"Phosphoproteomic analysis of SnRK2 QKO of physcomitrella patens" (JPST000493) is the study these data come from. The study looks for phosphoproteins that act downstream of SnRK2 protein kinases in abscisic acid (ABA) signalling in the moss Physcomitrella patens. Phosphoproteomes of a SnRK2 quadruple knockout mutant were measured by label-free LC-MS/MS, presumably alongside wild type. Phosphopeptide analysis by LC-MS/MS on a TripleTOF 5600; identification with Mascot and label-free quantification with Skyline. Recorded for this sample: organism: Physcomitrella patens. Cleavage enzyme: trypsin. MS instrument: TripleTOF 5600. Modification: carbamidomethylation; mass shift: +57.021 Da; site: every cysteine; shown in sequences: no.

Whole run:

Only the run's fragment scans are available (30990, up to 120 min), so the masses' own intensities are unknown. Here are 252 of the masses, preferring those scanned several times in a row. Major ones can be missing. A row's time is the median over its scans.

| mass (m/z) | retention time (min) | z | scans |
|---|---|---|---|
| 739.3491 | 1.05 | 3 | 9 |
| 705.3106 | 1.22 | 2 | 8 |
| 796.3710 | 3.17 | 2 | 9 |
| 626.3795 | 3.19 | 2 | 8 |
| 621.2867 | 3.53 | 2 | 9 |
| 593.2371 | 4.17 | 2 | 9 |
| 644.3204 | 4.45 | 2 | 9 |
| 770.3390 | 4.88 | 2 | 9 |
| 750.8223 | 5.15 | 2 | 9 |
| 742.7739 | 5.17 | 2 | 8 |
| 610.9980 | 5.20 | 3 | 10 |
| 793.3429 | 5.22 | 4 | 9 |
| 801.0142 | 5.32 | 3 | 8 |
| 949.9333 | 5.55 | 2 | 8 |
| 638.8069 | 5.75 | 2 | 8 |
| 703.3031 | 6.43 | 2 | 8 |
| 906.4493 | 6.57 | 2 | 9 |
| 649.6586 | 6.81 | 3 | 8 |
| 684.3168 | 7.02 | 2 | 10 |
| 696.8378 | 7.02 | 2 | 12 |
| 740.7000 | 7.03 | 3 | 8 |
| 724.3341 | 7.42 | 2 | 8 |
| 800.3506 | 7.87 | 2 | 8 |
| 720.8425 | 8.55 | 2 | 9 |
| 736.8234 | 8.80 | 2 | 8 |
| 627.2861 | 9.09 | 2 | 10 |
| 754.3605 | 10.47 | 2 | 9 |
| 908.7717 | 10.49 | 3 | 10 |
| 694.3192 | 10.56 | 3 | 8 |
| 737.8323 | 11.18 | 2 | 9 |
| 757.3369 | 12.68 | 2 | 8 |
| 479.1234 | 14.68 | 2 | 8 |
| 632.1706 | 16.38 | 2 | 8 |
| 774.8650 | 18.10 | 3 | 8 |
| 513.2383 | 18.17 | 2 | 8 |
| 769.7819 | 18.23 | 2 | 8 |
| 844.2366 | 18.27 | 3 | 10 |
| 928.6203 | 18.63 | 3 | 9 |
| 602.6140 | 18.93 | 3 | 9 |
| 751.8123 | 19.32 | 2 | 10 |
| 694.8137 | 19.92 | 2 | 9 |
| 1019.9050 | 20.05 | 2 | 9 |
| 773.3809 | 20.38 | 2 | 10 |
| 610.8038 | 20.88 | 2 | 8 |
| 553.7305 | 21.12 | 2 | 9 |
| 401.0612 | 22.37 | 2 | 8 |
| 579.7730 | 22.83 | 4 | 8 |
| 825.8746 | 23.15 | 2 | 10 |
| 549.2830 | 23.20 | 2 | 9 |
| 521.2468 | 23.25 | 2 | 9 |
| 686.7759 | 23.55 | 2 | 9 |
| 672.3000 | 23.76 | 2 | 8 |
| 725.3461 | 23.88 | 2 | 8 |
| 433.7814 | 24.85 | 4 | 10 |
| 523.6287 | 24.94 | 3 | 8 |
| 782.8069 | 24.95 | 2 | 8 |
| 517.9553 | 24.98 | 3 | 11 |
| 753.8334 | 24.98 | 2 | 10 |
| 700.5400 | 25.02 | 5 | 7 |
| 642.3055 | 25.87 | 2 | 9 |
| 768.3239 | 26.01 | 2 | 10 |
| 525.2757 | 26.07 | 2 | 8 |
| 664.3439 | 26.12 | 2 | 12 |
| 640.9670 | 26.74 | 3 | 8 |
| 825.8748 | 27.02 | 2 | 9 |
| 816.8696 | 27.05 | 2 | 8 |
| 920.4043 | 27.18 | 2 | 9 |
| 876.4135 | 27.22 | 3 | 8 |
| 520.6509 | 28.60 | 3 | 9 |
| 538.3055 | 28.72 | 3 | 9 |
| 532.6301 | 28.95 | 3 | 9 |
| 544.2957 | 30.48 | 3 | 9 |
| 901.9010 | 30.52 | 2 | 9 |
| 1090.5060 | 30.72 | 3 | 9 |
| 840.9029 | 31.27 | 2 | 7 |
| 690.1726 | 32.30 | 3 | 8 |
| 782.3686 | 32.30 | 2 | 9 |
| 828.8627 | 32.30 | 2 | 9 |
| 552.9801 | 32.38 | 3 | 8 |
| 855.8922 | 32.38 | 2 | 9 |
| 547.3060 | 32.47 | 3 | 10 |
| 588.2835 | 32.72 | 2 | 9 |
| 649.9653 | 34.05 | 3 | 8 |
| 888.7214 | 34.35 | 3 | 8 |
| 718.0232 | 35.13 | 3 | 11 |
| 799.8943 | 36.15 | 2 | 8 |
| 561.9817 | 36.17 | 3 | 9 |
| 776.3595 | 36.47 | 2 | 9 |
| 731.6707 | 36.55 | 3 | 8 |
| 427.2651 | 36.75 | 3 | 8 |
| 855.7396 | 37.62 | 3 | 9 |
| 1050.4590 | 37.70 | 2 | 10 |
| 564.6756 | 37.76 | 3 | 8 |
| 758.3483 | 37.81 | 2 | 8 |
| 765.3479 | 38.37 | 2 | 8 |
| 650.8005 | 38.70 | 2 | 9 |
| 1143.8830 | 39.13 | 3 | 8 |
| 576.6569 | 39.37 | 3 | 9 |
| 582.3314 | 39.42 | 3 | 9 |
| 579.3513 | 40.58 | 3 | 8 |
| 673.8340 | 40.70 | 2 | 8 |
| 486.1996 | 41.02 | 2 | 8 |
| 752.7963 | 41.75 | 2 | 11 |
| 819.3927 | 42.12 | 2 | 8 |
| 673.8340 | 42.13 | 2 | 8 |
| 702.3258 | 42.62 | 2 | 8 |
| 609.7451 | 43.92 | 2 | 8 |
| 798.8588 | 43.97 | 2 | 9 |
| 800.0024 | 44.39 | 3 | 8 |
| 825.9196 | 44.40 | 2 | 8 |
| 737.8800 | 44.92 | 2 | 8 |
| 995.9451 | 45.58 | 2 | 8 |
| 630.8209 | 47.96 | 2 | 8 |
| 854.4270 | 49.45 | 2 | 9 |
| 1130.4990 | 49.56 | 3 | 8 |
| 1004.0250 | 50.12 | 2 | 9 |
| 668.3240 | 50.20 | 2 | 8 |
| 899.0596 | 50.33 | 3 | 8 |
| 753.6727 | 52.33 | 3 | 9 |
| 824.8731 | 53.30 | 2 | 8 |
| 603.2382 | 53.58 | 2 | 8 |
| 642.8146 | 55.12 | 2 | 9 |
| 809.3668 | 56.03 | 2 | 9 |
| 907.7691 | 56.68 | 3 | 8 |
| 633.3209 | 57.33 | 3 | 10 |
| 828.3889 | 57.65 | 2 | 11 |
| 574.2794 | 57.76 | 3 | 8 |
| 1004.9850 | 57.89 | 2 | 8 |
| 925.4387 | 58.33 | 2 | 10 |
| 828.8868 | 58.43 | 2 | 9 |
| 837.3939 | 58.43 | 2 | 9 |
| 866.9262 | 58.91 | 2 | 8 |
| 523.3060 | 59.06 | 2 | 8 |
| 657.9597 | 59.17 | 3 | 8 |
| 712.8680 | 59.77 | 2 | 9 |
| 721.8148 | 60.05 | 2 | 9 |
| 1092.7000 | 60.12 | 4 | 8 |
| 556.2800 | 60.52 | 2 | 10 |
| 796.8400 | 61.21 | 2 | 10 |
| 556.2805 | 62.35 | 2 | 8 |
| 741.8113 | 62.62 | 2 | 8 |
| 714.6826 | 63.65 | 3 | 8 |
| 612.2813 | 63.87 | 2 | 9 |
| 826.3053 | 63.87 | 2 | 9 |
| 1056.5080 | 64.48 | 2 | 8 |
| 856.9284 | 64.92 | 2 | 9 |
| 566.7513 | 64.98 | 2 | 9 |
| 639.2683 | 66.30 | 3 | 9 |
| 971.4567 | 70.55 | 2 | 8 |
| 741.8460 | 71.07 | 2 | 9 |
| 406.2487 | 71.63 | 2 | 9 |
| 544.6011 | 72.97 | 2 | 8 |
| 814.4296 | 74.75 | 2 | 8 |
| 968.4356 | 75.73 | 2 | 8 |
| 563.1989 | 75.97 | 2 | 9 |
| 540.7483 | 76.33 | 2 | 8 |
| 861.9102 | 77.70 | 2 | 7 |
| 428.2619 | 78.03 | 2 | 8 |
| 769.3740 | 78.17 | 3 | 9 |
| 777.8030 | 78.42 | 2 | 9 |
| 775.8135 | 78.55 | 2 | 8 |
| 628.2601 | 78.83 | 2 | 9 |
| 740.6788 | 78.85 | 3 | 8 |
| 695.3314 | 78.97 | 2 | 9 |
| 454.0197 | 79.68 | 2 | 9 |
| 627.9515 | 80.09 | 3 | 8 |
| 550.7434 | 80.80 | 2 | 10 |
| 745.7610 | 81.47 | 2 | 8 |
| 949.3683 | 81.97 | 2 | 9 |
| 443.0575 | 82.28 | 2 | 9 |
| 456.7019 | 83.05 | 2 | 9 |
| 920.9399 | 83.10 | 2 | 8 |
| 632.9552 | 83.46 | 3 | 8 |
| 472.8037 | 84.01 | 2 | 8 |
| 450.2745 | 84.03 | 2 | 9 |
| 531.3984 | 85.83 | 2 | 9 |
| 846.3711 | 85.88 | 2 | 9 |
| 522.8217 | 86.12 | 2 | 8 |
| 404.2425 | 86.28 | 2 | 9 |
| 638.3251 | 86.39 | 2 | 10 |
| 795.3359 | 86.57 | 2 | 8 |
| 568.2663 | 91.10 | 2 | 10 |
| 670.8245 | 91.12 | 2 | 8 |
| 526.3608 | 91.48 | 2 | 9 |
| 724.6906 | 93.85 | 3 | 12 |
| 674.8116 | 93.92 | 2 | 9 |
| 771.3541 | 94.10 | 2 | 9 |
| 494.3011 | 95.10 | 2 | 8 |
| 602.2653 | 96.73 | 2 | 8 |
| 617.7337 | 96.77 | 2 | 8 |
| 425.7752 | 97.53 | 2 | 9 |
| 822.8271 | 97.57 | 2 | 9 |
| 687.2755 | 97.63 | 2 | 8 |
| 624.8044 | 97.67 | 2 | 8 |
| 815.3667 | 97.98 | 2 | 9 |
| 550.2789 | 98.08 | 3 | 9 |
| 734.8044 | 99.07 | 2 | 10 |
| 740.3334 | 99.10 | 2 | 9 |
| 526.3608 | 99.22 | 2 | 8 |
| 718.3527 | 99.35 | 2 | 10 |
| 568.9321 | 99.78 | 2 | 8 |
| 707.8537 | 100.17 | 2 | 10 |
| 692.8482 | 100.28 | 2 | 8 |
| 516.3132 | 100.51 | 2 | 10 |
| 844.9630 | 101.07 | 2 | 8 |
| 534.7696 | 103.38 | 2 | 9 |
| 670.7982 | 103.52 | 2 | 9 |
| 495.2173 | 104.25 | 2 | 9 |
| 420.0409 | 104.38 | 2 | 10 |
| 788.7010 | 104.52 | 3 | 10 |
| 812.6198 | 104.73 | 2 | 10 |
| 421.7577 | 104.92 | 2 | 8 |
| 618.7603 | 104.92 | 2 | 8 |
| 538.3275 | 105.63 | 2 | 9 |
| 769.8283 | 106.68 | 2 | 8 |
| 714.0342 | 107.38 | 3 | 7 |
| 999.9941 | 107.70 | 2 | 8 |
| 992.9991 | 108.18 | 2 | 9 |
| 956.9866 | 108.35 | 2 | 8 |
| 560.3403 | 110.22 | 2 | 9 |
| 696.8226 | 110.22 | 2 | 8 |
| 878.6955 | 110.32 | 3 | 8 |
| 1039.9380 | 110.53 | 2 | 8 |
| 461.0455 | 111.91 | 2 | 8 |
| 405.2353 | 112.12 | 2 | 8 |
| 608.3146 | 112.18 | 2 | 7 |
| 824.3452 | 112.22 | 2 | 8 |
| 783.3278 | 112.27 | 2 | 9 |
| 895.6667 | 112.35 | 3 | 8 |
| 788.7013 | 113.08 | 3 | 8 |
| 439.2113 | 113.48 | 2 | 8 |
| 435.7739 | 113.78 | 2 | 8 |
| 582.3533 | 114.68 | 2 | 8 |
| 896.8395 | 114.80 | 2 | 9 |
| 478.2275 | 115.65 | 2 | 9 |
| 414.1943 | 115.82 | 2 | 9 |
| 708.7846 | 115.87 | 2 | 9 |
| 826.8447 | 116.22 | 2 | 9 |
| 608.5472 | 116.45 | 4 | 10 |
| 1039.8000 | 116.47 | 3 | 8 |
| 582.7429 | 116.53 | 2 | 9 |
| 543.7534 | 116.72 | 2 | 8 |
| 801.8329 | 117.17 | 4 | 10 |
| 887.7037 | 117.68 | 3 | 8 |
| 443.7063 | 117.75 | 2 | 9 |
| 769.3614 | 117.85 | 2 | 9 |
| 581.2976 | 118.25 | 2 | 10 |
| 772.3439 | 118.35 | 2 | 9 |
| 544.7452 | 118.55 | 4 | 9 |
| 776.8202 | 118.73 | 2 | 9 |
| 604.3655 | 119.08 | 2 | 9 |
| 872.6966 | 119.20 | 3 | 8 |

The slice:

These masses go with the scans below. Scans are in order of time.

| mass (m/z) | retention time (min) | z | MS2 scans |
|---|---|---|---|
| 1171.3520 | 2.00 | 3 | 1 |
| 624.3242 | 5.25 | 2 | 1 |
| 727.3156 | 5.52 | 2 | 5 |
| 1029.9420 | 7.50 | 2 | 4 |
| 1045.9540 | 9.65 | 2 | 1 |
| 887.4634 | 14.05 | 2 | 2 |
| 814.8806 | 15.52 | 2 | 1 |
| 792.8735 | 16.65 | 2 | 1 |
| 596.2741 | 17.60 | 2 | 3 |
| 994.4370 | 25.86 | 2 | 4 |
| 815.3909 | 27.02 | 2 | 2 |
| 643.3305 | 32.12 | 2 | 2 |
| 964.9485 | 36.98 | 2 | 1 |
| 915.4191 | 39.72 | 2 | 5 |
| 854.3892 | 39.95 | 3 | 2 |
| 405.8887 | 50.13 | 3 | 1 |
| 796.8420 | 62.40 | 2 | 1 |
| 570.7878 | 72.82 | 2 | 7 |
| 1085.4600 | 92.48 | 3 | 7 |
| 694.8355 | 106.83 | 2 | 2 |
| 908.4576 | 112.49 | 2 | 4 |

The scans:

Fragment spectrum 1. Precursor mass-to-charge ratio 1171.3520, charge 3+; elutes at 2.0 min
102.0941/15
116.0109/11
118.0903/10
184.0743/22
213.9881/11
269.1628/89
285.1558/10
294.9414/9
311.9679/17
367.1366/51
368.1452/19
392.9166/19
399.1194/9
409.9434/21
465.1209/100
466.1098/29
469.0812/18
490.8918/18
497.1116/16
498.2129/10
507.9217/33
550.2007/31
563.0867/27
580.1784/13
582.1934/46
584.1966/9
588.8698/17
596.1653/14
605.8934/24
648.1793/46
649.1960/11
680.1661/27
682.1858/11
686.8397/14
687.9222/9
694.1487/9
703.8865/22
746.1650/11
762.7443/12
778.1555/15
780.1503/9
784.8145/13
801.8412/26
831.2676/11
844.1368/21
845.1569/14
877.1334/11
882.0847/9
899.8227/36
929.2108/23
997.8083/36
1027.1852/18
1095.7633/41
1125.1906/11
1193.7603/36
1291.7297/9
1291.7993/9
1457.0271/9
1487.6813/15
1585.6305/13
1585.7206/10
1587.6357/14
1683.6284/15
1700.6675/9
Marked peaks: no assignments
Potential peptides: unknown

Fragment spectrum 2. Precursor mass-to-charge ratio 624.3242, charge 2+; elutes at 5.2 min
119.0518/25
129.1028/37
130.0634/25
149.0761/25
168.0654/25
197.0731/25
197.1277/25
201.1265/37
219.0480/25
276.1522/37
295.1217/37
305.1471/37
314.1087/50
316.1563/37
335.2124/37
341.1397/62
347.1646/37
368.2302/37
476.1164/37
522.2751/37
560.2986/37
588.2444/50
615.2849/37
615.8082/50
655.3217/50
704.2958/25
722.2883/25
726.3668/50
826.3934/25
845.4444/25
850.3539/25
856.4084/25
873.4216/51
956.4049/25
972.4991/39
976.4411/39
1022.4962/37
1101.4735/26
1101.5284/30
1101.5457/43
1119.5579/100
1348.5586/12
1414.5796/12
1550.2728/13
Marked peaks: y2 (276.1522), y8 (1022.4962), y9 (1119.5579), b5 (655.3217), b6 (726.3668), b7 (873.4216), b8 (972.4991), b9 (1101.5284), y1-H2O (129.1028), b7-NH3 (856.4084), precursor-NH3++ (615.8082)
Potential peptides:
1. KPENWAFVEK 0.99

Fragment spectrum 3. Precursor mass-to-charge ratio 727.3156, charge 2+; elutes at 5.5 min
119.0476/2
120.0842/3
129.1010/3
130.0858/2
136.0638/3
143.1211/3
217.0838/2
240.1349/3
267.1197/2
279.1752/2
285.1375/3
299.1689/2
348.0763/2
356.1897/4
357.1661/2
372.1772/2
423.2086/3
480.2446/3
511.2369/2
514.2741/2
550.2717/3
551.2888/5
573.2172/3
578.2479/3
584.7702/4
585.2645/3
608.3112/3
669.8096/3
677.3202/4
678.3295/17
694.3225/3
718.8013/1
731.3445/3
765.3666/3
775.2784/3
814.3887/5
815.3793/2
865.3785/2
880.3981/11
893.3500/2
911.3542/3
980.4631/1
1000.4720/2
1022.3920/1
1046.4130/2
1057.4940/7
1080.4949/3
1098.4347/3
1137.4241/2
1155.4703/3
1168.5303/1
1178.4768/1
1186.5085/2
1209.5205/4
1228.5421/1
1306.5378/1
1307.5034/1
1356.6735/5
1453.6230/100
Marked peaks: y4 (480.2446), y5 (608.3112), y8 (1098.4347), y9 (1155.4703), b3 (299.1689), b4 (356.1897), b10 (1178.4768), b11 (1307.5034), y1-H2O (129.1010), y1-NH3 (130.0858), y6-H3PO4 (677.3202), y7-H3PO4 (814.3887), y8-H3PO4 (1000.4720), y9-H3PO4 (1057.4940), b10-H3PO4 (1080.4949), b11-H3PO4 (1209.5205), precursor-H3PO4++ (678.3295), precursor-NH3++ (718.8013), precursor (1453.6230)
Potential peptides:
1. GLQGWHS[Phospho]QGFEK 0.99

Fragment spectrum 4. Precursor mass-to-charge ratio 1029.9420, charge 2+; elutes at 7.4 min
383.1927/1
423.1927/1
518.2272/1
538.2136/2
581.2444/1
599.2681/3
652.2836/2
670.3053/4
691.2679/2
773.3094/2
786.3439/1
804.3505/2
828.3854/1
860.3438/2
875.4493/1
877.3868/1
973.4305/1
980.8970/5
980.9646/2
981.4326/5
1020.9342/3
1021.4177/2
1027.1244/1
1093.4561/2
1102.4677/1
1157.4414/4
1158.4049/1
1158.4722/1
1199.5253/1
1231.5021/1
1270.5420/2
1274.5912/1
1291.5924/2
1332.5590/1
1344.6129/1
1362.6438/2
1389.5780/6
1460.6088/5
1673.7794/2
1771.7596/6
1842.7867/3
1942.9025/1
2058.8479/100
Marked peaks: y7 (773.3094), y8 (860.3438), y9 (973.4305), y10 (1102.4677), y11 (1231.5021), y12 (1332.5590), y13 (1389.5780), y14 (1460.6088), y17 (1771.7596), y18 (1842.7867), b6 (599.2681), b7 (670.3053), b9 (828.3854), b12 (1199.5253), y9-H3PO4 (875.4493), y13-H3PO4 (1291.5924), y14-H3PO4 (1362.6438), y17-H3PO4 (1673.7794), y17-H2O++ (877.3868), b7-H2O (652.2836), precursor-H3PO4++ (980.9646), precursor-H2O++ (1020.9342), precursor-NH3++ (1021.4177), int. APDV (383.1927)
Potential peptides:
1. SEAPDVAGTEELSSES[Phospho]GSVK 0.40
2. SEAPDVAGTEELSS[Phospho]ESGSVK 0.30
3. SEAPDVAGTEELSSESGS[Phospho]VK 0.25
The site of the modification is ambiguous.

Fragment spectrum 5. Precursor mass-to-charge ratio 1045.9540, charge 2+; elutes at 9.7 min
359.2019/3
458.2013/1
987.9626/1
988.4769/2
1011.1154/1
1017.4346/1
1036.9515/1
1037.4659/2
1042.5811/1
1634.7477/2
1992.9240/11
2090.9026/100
Marked peaks: y3 (359.2019), b4 (458.2013), b9 (1017.4346), b15-H3PO4 (1634.7477), precursor-H2O++ (1036.9515), precursor (2090.9026)
Potential peptides:
1. GREDESTIEVQSFSS[Phospho]PSR 0.40
2. GREDESTIEVQS[Phospho]FSSPSR 0.10
3. GREDESTIEVQSFS[Phospho]SPSR 0.05
The site of the modification is ambiguous.

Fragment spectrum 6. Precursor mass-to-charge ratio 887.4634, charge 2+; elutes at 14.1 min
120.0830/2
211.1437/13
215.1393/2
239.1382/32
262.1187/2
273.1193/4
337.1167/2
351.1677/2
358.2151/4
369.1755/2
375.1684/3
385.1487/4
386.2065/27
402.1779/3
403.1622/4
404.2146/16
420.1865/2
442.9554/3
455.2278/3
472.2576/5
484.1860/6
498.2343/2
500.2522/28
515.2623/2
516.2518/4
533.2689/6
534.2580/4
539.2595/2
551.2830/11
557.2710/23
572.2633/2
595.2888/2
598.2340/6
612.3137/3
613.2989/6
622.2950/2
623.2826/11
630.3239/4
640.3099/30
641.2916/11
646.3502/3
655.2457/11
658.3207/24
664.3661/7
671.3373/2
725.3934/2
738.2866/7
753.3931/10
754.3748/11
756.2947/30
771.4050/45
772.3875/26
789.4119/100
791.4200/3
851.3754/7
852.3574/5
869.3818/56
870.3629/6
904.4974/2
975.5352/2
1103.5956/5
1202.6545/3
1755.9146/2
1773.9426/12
Marked peaks: y7 (791.4200), y8 (904.4974), y9 (975.5352), y10 (1103.5956), y11 (1202.6545), b5 (572.2633), b6 (671.3373)
Potential peptides:
1. SLDQQVQALSDEILSK 0.90

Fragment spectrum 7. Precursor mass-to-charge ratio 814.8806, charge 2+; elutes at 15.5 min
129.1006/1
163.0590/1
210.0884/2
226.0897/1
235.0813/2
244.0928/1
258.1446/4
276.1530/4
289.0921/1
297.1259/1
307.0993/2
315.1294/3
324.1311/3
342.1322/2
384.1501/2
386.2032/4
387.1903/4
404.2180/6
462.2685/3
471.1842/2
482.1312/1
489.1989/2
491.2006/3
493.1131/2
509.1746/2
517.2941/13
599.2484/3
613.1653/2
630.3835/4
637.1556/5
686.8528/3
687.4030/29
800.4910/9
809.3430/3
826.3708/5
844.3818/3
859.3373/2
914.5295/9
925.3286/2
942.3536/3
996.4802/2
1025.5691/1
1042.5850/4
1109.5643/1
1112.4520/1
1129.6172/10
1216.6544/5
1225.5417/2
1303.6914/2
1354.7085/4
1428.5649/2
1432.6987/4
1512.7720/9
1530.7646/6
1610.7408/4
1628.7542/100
Marked peaks: y2 (276.1530), y3 (404.2180), y4 (517.2941), y5 (630.3835), y6 (687.4030), y7 (800.4910), y8 (914.5295), y9 (1042.5850), y10 (1129.6172), y11 (1216.6544), y12 (1303.6914), b9 (942.3536), b11 (1112.4520), b12 (1225.5417), y1-H2O (129.1006), y2-H2O (258.1446), y3-H2O (386.2032), y3-NH3 (387.1903), y9-NH3 (1025.5691), y13-H3PO4++ (686.8528), b4-H3PO4 (315.1294), b5-H2O (482.1312), b6-H3PO4 (489.1989), b9-H3PO4 (844.3818), b9-NH3 (925.3286), precursor (1628.7542)
Potential peptides:
1. GTS[Phospho]SSSQNIGLLQEK 0.75
2. GTSS[Phospho]SSQNIGLLQEK 0.15
3. GT[Phospho]SSSSQNIGLLQEK 0.10
The site of the modification is ambiguous.

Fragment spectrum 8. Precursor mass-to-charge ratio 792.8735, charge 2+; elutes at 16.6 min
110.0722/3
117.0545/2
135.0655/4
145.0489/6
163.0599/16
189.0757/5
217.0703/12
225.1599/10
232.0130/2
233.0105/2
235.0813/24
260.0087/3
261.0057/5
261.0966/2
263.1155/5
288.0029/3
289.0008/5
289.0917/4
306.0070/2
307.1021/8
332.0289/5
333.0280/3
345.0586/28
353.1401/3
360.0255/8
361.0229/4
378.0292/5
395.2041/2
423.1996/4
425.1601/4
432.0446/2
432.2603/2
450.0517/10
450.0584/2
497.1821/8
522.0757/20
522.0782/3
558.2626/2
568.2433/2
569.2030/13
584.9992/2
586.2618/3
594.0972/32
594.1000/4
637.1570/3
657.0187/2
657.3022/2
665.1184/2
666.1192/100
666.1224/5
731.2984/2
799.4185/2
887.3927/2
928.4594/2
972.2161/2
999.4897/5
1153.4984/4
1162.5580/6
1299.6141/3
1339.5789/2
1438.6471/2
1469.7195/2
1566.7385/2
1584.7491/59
Marked peaks: y3 (432.2603), y6 (799.4185), y7 (928.4594), y8 (999.4897), y9 (1162.5580), y10 (1299.6141), y12 (1469.7195), b4 (423.1996), b5 (586.2618), b6 (657.3022), b8 (887.3927), b10 (1153.4984), b11 (1339.5789), b12 (1438.6471), a4 (395.2041), precursor (1584.7491), immonium H (110.0722)
Potential peptides:
1. DGLHYAETHEWVK 0.90

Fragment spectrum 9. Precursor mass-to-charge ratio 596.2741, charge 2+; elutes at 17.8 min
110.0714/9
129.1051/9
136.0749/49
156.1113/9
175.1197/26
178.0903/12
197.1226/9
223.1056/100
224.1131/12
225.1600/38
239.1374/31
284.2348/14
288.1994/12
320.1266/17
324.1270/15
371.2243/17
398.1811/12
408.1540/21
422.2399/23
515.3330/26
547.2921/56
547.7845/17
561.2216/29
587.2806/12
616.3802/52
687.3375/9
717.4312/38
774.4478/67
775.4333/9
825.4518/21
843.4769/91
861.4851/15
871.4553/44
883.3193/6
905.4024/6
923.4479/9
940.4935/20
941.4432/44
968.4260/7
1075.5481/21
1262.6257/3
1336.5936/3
Marked peaks: y1 (175.1197), y2 (288.1994), y4 (515.3330), y5 (616.3802), y6 (717.4312), y7 (774.4478), y8 (941.4432), y8-H3PO4 (843.4769), y8-H2O (923.4479), y8-H3PO4++ (422.2399), b3-H3PO4 (320.1266), a2 (223.1056), precursor-H3PO4++ (547.2921), immonium Y (136.0749)
Potential peptides:
1. SYS[Phospho]GTTNLLR 0.98

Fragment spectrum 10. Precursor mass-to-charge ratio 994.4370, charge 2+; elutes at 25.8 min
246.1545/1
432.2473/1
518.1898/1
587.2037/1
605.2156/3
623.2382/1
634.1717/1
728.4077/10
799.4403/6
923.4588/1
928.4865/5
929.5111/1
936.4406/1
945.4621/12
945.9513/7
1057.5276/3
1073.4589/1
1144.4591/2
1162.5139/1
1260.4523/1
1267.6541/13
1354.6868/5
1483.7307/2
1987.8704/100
Marked peaks: y2 (246.1545), y4 (432.2473), y7 (728.4077), y8 (799.4403), y9 (928.4865), y10 (1057.5276), y12 (1267.6541), y13 (1354.6868), y14 (1483.7307), b5 (634.1717), b11 (1260.4523), b6-H3PO4 (623.2382)
Potential peptides:
1. S[Phospho]SYSESPLEEAPQASVAR 0.40
2. SS[Phospho]YSESPLEEAPQASVAR 0.25
3. SSYS[Phospho]ESPLEEAPQASVAR 0.15
4. SSY[Phospho]SESPLEEAPQASVAR 0.05
The site of the modification is ambiguous.

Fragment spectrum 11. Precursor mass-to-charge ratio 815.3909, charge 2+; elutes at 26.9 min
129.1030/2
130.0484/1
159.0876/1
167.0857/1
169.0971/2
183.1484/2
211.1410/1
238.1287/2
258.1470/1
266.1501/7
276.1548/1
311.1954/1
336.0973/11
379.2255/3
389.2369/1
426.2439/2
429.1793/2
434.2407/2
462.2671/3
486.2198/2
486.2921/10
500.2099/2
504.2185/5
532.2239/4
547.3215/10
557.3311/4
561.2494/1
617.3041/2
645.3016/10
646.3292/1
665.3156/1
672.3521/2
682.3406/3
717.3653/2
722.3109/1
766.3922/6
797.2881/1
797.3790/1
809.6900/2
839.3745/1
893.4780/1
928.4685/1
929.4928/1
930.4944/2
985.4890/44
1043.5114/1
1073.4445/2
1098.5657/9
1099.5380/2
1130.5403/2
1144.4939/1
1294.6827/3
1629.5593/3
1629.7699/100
Marked peaks: y2 (276.1548), y3 (389.2369), y4 (486.2921), y5 (557.3311), y6 (672.3521), y9 (985.4890), y10 (1098.5657), y12 (1294.6827), b2 (169.0971), b3 (336.0973), b5 (532.2239), b6 (645.3016), b10 (1073.4445), b11 (1144.4939), y1-H2O (129.1030), y2-H2O (258.1470), b5-H3PO4 (434.2407), b6-H3PO4 (547.3215), a5 (504.2185), a6 (617.3041), precursor-H3PO4++ (766.3922), precursor (1629.7699)
Potential peptides:
1. PAS[Phospho]PVIPTDDAPLEK 0.99

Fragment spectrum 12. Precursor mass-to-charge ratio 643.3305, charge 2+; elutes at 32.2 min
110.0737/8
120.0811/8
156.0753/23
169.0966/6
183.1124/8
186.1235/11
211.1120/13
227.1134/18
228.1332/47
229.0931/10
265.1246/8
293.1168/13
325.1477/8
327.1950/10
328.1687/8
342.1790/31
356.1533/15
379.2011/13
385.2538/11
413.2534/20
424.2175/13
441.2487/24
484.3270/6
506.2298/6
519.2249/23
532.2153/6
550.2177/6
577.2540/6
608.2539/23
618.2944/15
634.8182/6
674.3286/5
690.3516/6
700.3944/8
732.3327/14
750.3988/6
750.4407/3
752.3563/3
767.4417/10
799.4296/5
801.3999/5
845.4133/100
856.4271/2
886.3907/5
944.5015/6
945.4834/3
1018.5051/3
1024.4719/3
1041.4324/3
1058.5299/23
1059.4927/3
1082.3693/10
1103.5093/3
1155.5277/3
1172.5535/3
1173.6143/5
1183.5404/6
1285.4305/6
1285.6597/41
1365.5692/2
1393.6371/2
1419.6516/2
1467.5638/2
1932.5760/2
Marked peaks: y1 (156.0753), y2 (227.1134), y3 (356.1533), y4 (519.2249), y5 (618.2944), y6 (732.3327), y7 (845.4133), y8 (944.5015), y9 (1058.5299), y10 (1172.5535), b2 (228.1332), b3 (342.1790), b4 (441.2487), b7 (767.4417), y10-NH3 (1155.5277), b3-NH3 (325.1477), b4-NH3 (424.2175), a4 (413.2534), precursor-NH3++ (634.8182), precursor (1285.6597), int. NN (229.0931), immonium H (110.0737)
Potential peptides:
1. LNNVLNVYEAH 0.99

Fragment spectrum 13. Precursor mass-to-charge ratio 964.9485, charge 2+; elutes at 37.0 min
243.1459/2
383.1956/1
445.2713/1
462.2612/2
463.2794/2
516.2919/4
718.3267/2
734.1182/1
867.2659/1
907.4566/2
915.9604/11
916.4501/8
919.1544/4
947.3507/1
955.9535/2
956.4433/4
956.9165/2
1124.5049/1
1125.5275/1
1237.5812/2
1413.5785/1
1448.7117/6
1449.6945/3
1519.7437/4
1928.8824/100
Marked peaks: y6 (516.2919), y15 (1448.7117), y16 (1519.7437), b2 (243.1459), b13 (1413.5785), precursor-H3PO4++ (915.9604), precursor-H2O++ (955.9535), precursor-NH3++ (956.4433), precursor (1928.8824)
Potential peptides:
1. KNS[Phospho]APNLGSYVSDAGGGVR 0.60

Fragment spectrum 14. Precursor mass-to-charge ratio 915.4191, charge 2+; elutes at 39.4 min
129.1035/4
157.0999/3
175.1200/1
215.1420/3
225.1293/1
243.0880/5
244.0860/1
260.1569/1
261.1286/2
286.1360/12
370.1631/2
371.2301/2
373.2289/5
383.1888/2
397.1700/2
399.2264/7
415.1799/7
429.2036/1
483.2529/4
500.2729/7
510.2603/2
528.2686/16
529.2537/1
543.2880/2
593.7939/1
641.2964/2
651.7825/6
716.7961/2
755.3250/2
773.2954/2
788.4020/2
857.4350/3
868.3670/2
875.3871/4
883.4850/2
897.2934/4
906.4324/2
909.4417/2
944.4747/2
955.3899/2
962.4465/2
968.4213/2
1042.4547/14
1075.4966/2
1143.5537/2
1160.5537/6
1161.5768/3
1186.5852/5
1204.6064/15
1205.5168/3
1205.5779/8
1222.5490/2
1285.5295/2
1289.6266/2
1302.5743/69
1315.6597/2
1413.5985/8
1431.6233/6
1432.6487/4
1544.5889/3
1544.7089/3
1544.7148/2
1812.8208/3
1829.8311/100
Marked peaks: y1 (175.1200), y9 (1042.4547), y10 (1205.5168), y11 (1302.5743), y11++ (651.7825), y12 (1431.6233), y13 (1544.7089), b2 (157.0999), b3 (286.1360), b4 (399.2264), b5 (528.2686), b9 (962.4465), y5-H3PO4 (543.2880), y8-H3PO4 (857.4350), y9-H3PO4 (944.4747), y11-H3PO4 (1204.6064), y11-NH3 (1285.5295), y12-H2O (1413.5985), b5-H2O (510.2603), a2 (129.1035), a4 (371.2301), a5 (500.2729), precursor (1829.8311)
Potential peptides:
1. GVEIEPYSSLNTS[Phospho]PTR 0.85
2. GVEIEPYSSLNT[Phospho]SPTR 0.10
The site of the modification is ambiguous.

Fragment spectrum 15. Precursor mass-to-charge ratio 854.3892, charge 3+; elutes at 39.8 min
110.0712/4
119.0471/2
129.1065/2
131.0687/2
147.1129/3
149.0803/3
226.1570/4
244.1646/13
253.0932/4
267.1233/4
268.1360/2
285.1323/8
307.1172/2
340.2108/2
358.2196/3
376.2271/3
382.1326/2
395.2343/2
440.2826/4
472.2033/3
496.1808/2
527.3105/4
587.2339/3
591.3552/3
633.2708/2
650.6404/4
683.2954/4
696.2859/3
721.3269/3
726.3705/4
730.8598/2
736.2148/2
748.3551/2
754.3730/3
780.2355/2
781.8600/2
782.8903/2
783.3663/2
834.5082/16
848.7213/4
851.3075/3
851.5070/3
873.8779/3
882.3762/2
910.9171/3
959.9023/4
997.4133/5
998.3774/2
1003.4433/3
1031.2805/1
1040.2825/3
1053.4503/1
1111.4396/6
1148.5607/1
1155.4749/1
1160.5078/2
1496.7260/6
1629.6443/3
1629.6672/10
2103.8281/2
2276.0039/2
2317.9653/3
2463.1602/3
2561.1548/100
Marked peaks: y1 (147.1129), y2 (244.1646), y4 (440.2826), y5 (527.3105), y8 (834.5082), y14++ (782.8903), b2 (253.0932), b3 (382.1326), b4 (496.1808), b6 (696.2859), b7 (882.3762), b8 (997.4133), b9 (1111.4396), b20 (2317.9653), b14-H3PO4 (1629.6672), b18-H2O (2103.8281), precursor-NH3+++ (848.7213), precursor (2561.1548), immonium H (110.0712)
Potential peptides:
1. HDENSLWDNPSHQS[Phospho]PPLSPVPK 0.90
2. HDENSLWDNPS[Phospho]HQSPPLSPVPK 0.10
The site of the modification is ambiguous.

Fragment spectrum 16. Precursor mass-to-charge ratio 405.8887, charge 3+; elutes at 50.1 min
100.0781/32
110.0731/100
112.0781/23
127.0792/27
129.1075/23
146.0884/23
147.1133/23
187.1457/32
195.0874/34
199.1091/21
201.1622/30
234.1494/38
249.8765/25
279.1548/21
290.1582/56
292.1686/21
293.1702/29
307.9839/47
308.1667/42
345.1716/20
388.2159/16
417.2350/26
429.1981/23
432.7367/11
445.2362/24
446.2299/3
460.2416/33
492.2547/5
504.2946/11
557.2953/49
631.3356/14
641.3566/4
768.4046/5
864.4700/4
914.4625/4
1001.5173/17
Marked peaks: y1 (147.1133), y2 (234.1494), y4 (460.2416), y5 (557.2953), y5++ (279.1548), y8 (864.4700), y8++ (432.7367), y9 (1001.5173), y3-H2O (345.1716), y9-H2O++ (492.2547), b5-H2O (504.2946), b6-H2O (641.3566), a2 (187.1457), int. HG (195.0874), int. HGLH (445.2362), immonium H (110.0731)
Potential peptides:
1. TLHGLHPPESK 0.99

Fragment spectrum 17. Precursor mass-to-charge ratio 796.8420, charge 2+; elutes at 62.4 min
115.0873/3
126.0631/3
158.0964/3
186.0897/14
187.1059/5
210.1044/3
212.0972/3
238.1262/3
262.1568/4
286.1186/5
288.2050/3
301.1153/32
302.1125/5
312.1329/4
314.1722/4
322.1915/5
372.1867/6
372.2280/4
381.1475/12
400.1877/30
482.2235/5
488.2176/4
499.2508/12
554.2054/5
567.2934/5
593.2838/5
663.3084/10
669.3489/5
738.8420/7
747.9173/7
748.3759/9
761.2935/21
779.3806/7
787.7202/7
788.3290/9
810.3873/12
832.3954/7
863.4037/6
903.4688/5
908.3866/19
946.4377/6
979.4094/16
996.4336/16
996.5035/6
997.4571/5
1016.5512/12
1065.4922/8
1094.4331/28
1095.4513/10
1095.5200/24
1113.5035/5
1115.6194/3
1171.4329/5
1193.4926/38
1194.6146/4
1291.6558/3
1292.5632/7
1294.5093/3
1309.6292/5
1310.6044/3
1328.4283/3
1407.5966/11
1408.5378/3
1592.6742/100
Marked peaks: y2 (322.1915), y6 (761.2935), y8 (979.4094), y9 (1094.4331), y10 (1193.4926), y11 (1292.5632), y12 (1407.5966), b2 (186.0897), b3 (301.1153), b4 (400.1877), b5 (499.2508), b8 (832.3954), b9 (946.4377), y6-H3PO4 (663.3084), y7-H3PO4 (810.3873), y9-H3PO4 (996.4336), y10-H3PO4 (1095.5200), y12-H3PO4 (1309.6292), b5-NH3 (482.2235), a4 (372.1867), precursor-NH3++ (788.3290), precursor (1592.6742), int. DVV (314.1722)
Potential peptides:
1. NADVVDAFNASS[Phospho]FR 0.60
2. NADVVDAFNAS[Phospho]SFR 0.40
The site of the modification is ambiguous.

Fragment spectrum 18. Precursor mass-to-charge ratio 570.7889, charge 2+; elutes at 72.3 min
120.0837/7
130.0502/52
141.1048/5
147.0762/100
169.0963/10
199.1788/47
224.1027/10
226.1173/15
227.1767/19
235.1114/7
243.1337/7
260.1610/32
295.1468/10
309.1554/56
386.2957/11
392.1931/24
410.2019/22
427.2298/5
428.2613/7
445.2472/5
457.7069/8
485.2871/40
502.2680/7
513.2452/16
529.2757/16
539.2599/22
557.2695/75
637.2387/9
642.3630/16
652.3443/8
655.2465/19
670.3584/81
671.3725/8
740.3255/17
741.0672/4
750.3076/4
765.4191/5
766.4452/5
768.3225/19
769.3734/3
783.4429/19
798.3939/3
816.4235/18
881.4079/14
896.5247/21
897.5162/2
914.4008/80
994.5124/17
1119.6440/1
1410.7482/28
Marked peaks: no assignments
Potential peptides: none found

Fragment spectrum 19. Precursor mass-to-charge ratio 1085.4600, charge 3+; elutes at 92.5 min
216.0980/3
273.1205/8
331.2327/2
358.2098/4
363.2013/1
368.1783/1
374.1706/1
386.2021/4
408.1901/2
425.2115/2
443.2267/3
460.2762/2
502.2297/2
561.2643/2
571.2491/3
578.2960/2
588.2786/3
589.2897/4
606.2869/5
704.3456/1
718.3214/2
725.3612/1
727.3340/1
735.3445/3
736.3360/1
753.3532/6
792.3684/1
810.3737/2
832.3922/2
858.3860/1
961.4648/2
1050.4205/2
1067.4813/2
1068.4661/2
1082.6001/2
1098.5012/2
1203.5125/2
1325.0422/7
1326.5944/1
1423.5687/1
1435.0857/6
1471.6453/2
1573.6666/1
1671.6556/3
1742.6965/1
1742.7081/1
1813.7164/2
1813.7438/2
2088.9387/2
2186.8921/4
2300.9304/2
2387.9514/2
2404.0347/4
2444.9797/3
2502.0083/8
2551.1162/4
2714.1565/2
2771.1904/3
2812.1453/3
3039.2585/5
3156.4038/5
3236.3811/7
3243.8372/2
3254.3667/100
Marked peaks: y3 (331.2327), y4 (460.2762), y6 (704.3456), y7 (832.3922), y9 (1098.5012), y12 (1423.5687), y14 (1671.6556), y15 (1742.6965), y16 (1813.7438), y19 (2186.8921), y20 (2300.9304), y21 (2387.9514), y22 (2444.9797), y23 (2502.0083), y24++ (1325.0422), y25 (2812.1453), y26++ (1435.0857), y28 (3039.2585), b2 (216.0980), b3 (273.1205), b4 (386.2021), b5 (443.2267), b6 (606.2869), b7 (753.3532), b8 (810.3737), b11 (1068.4661), y7-NH3++ (408.1901), y14-H3PO4 (1573.6666), y16-H3PO4++ (858.3860), y19-H3PO4 (2088.9387), y23-H3PO4 (2404.0347), y24-H3PO4 (2551.1162), y25-H3PO4 (2714.1565), y26-H3PO4 (2771.1904), b5-H2O (425.2115), b6-H2O (588.2786), b7-H2O (735.3445), b7-NH3 (736.3360), b8-H2O (792.3684), a4 (358.2098), a6 (578.2960), a7 (725.3612), precursor (3254.3667), int. PFE (374.1706)
Potential peptides:
1. SQGLGYFGGSNPFEAATM[Oxidation]GS[Phospho]THEQDEEALK 0.60
2. SQGLGYFGGSNPFEAATM[Oxidation]GST[Phospho]HEQDEEALK 0.35
The site of the modification is ambiguous.

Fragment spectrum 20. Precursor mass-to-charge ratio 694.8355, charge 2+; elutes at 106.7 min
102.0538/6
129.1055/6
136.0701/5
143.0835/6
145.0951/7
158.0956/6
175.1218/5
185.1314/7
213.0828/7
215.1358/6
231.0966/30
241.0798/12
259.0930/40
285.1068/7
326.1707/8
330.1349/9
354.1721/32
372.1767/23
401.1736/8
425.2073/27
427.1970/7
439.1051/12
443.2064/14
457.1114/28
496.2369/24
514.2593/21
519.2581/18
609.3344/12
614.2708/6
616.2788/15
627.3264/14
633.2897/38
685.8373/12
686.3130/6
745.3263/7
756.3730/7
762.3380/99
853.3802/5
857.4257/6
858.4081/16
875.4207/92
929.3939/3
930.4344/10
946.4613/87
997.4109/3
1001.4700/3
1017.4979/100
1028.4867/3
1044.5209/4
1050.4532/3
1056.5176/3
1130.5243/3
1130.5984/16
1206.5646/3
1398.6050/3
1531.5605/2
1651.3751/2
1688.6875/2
Marked peaks: y1 (175.1218), y5 (519.2581), y6 (633.2897), y7 (762.3380), y8 (875.4207), y9 (946.4613), y10 (1017.4979), y11 (1130.5984), b2 (259.0930), b3 (372.1767), b4 (443.2064), b5 (514.2593), b6 (627.3264), b7 (756.3730), y6-NH3 (616.2788), y8-H2O (857.4257), y8-NH3 (858.4081), b2-H2O (241.0798), b3-H2O (354.1721), b4-H2O (425.2073), b5-H2O (496.2369), b6-H2O (609.3344), b8-NH3 (853.3802), a1 (102.0538), a2 (231.0966), precursor-H2O++ (685.8373), precursor-NH3++ (686.3130), int. AA (143.0835)
Potential peptides:
1. EEIAAIENGEASR 0.99

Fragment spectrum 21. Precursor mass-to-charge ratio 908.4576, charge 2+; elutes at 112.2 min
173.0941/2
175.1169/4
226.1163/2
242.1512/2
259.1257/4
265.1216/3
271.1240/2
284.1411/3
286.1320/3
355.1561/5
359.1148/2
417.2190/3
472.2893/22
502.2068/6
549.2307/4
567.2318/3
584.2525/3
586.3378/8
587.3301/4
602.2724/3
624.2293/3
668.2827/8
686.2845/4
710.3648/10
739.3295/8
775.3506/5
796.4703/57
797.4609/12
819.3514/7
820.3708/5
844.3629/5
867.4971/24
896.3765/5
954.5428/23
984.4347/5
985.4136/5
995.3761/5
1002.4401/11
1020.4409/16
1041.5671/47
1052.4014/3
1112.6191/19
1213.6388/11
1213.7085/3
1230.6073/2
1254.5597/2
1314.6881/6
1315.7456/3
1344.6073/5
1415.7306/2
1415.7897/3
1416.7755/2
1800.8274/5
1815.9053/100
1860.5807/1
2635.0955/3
Marked peaks: y1 (175.1169), y4 (472.2893), y5 (586.3378), y7 (796.4703), y8 (867.4971), y9 (954.5428), y10 (1041.5671), y11 (1112.6191), y12 (1213.6388), y13 (1314.6881), y14 (1415.7306), b5 (502.2068), b8 (775.3506), b11 (1020.4409), b13 (1230.6073), b14 (1344.6073), b9-H2O (844.3629), b11-H2O (1002.4401), a2 (173.0941), precursor (1815.9053)
Potential peptides:
1. EAAETTTASSAPINPSIR 0.99

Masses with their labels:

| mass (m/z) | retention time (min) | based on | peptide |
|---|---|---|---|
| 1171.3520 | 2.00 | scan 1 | no label |
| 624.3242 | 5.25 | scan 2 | KPENWAFVEK |
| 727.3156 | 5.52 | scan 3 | GLQGWHS[Phospho]QGFEK |
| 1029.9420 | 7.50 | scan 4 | SEAPDVAGTEELSSES[Phospho]GSVK (site uncertain) |
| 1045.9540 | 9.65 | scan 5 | GREDESTIEVQSFSS[Phospho]PSR (only a guess) |
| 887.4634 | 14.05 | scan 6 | SLDQQVQALSDEILSK |
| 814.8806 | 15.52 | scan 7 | GTS[Phospho]SSSQNIGLLQEK (site uncertain) |
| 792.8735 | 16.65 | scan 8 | DGLHYAETHEWVK |
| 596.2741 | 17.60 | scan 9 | SYS[Phospho]GTTNLLR |
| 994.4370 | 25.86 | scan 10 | S[Phospho]SYSESPLEEAPQASVAR (site uncertain) |
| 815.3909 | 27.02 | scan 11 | PAS[Phospho]PVIPTDDAPLEK |
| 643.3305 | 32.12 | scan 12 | LNNVLNVYEAH |
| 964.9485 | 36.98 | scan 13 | KNS[Phospho]APNLGSYVSDAGGGVR (uncertain) |
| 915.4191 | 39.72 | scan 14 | GVEIEPYSSLNTS[Phospho]PTR (site uncertain) |
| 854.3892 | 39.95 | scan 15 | HDENSLWDNPSHQS[Phospho]PPLSPVPK (site uncertain) |
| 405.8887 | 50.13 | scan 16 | TLHGLHPPESK |
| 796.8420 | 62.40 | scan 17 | NADVVDAFNASS[Phospho]FR (site uncertain) |
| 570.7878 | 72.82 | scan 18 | no label |
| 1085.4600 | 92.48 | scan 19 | SQGLGYFGGSNPFEAATM[Oxidation]GS[Phospho]THEQDEEALK (site uncertain) |
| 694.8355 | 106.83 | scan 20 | EEIAAIENGEASR |
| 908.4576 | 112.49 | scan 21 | EAAETTTASSAPINPSIR |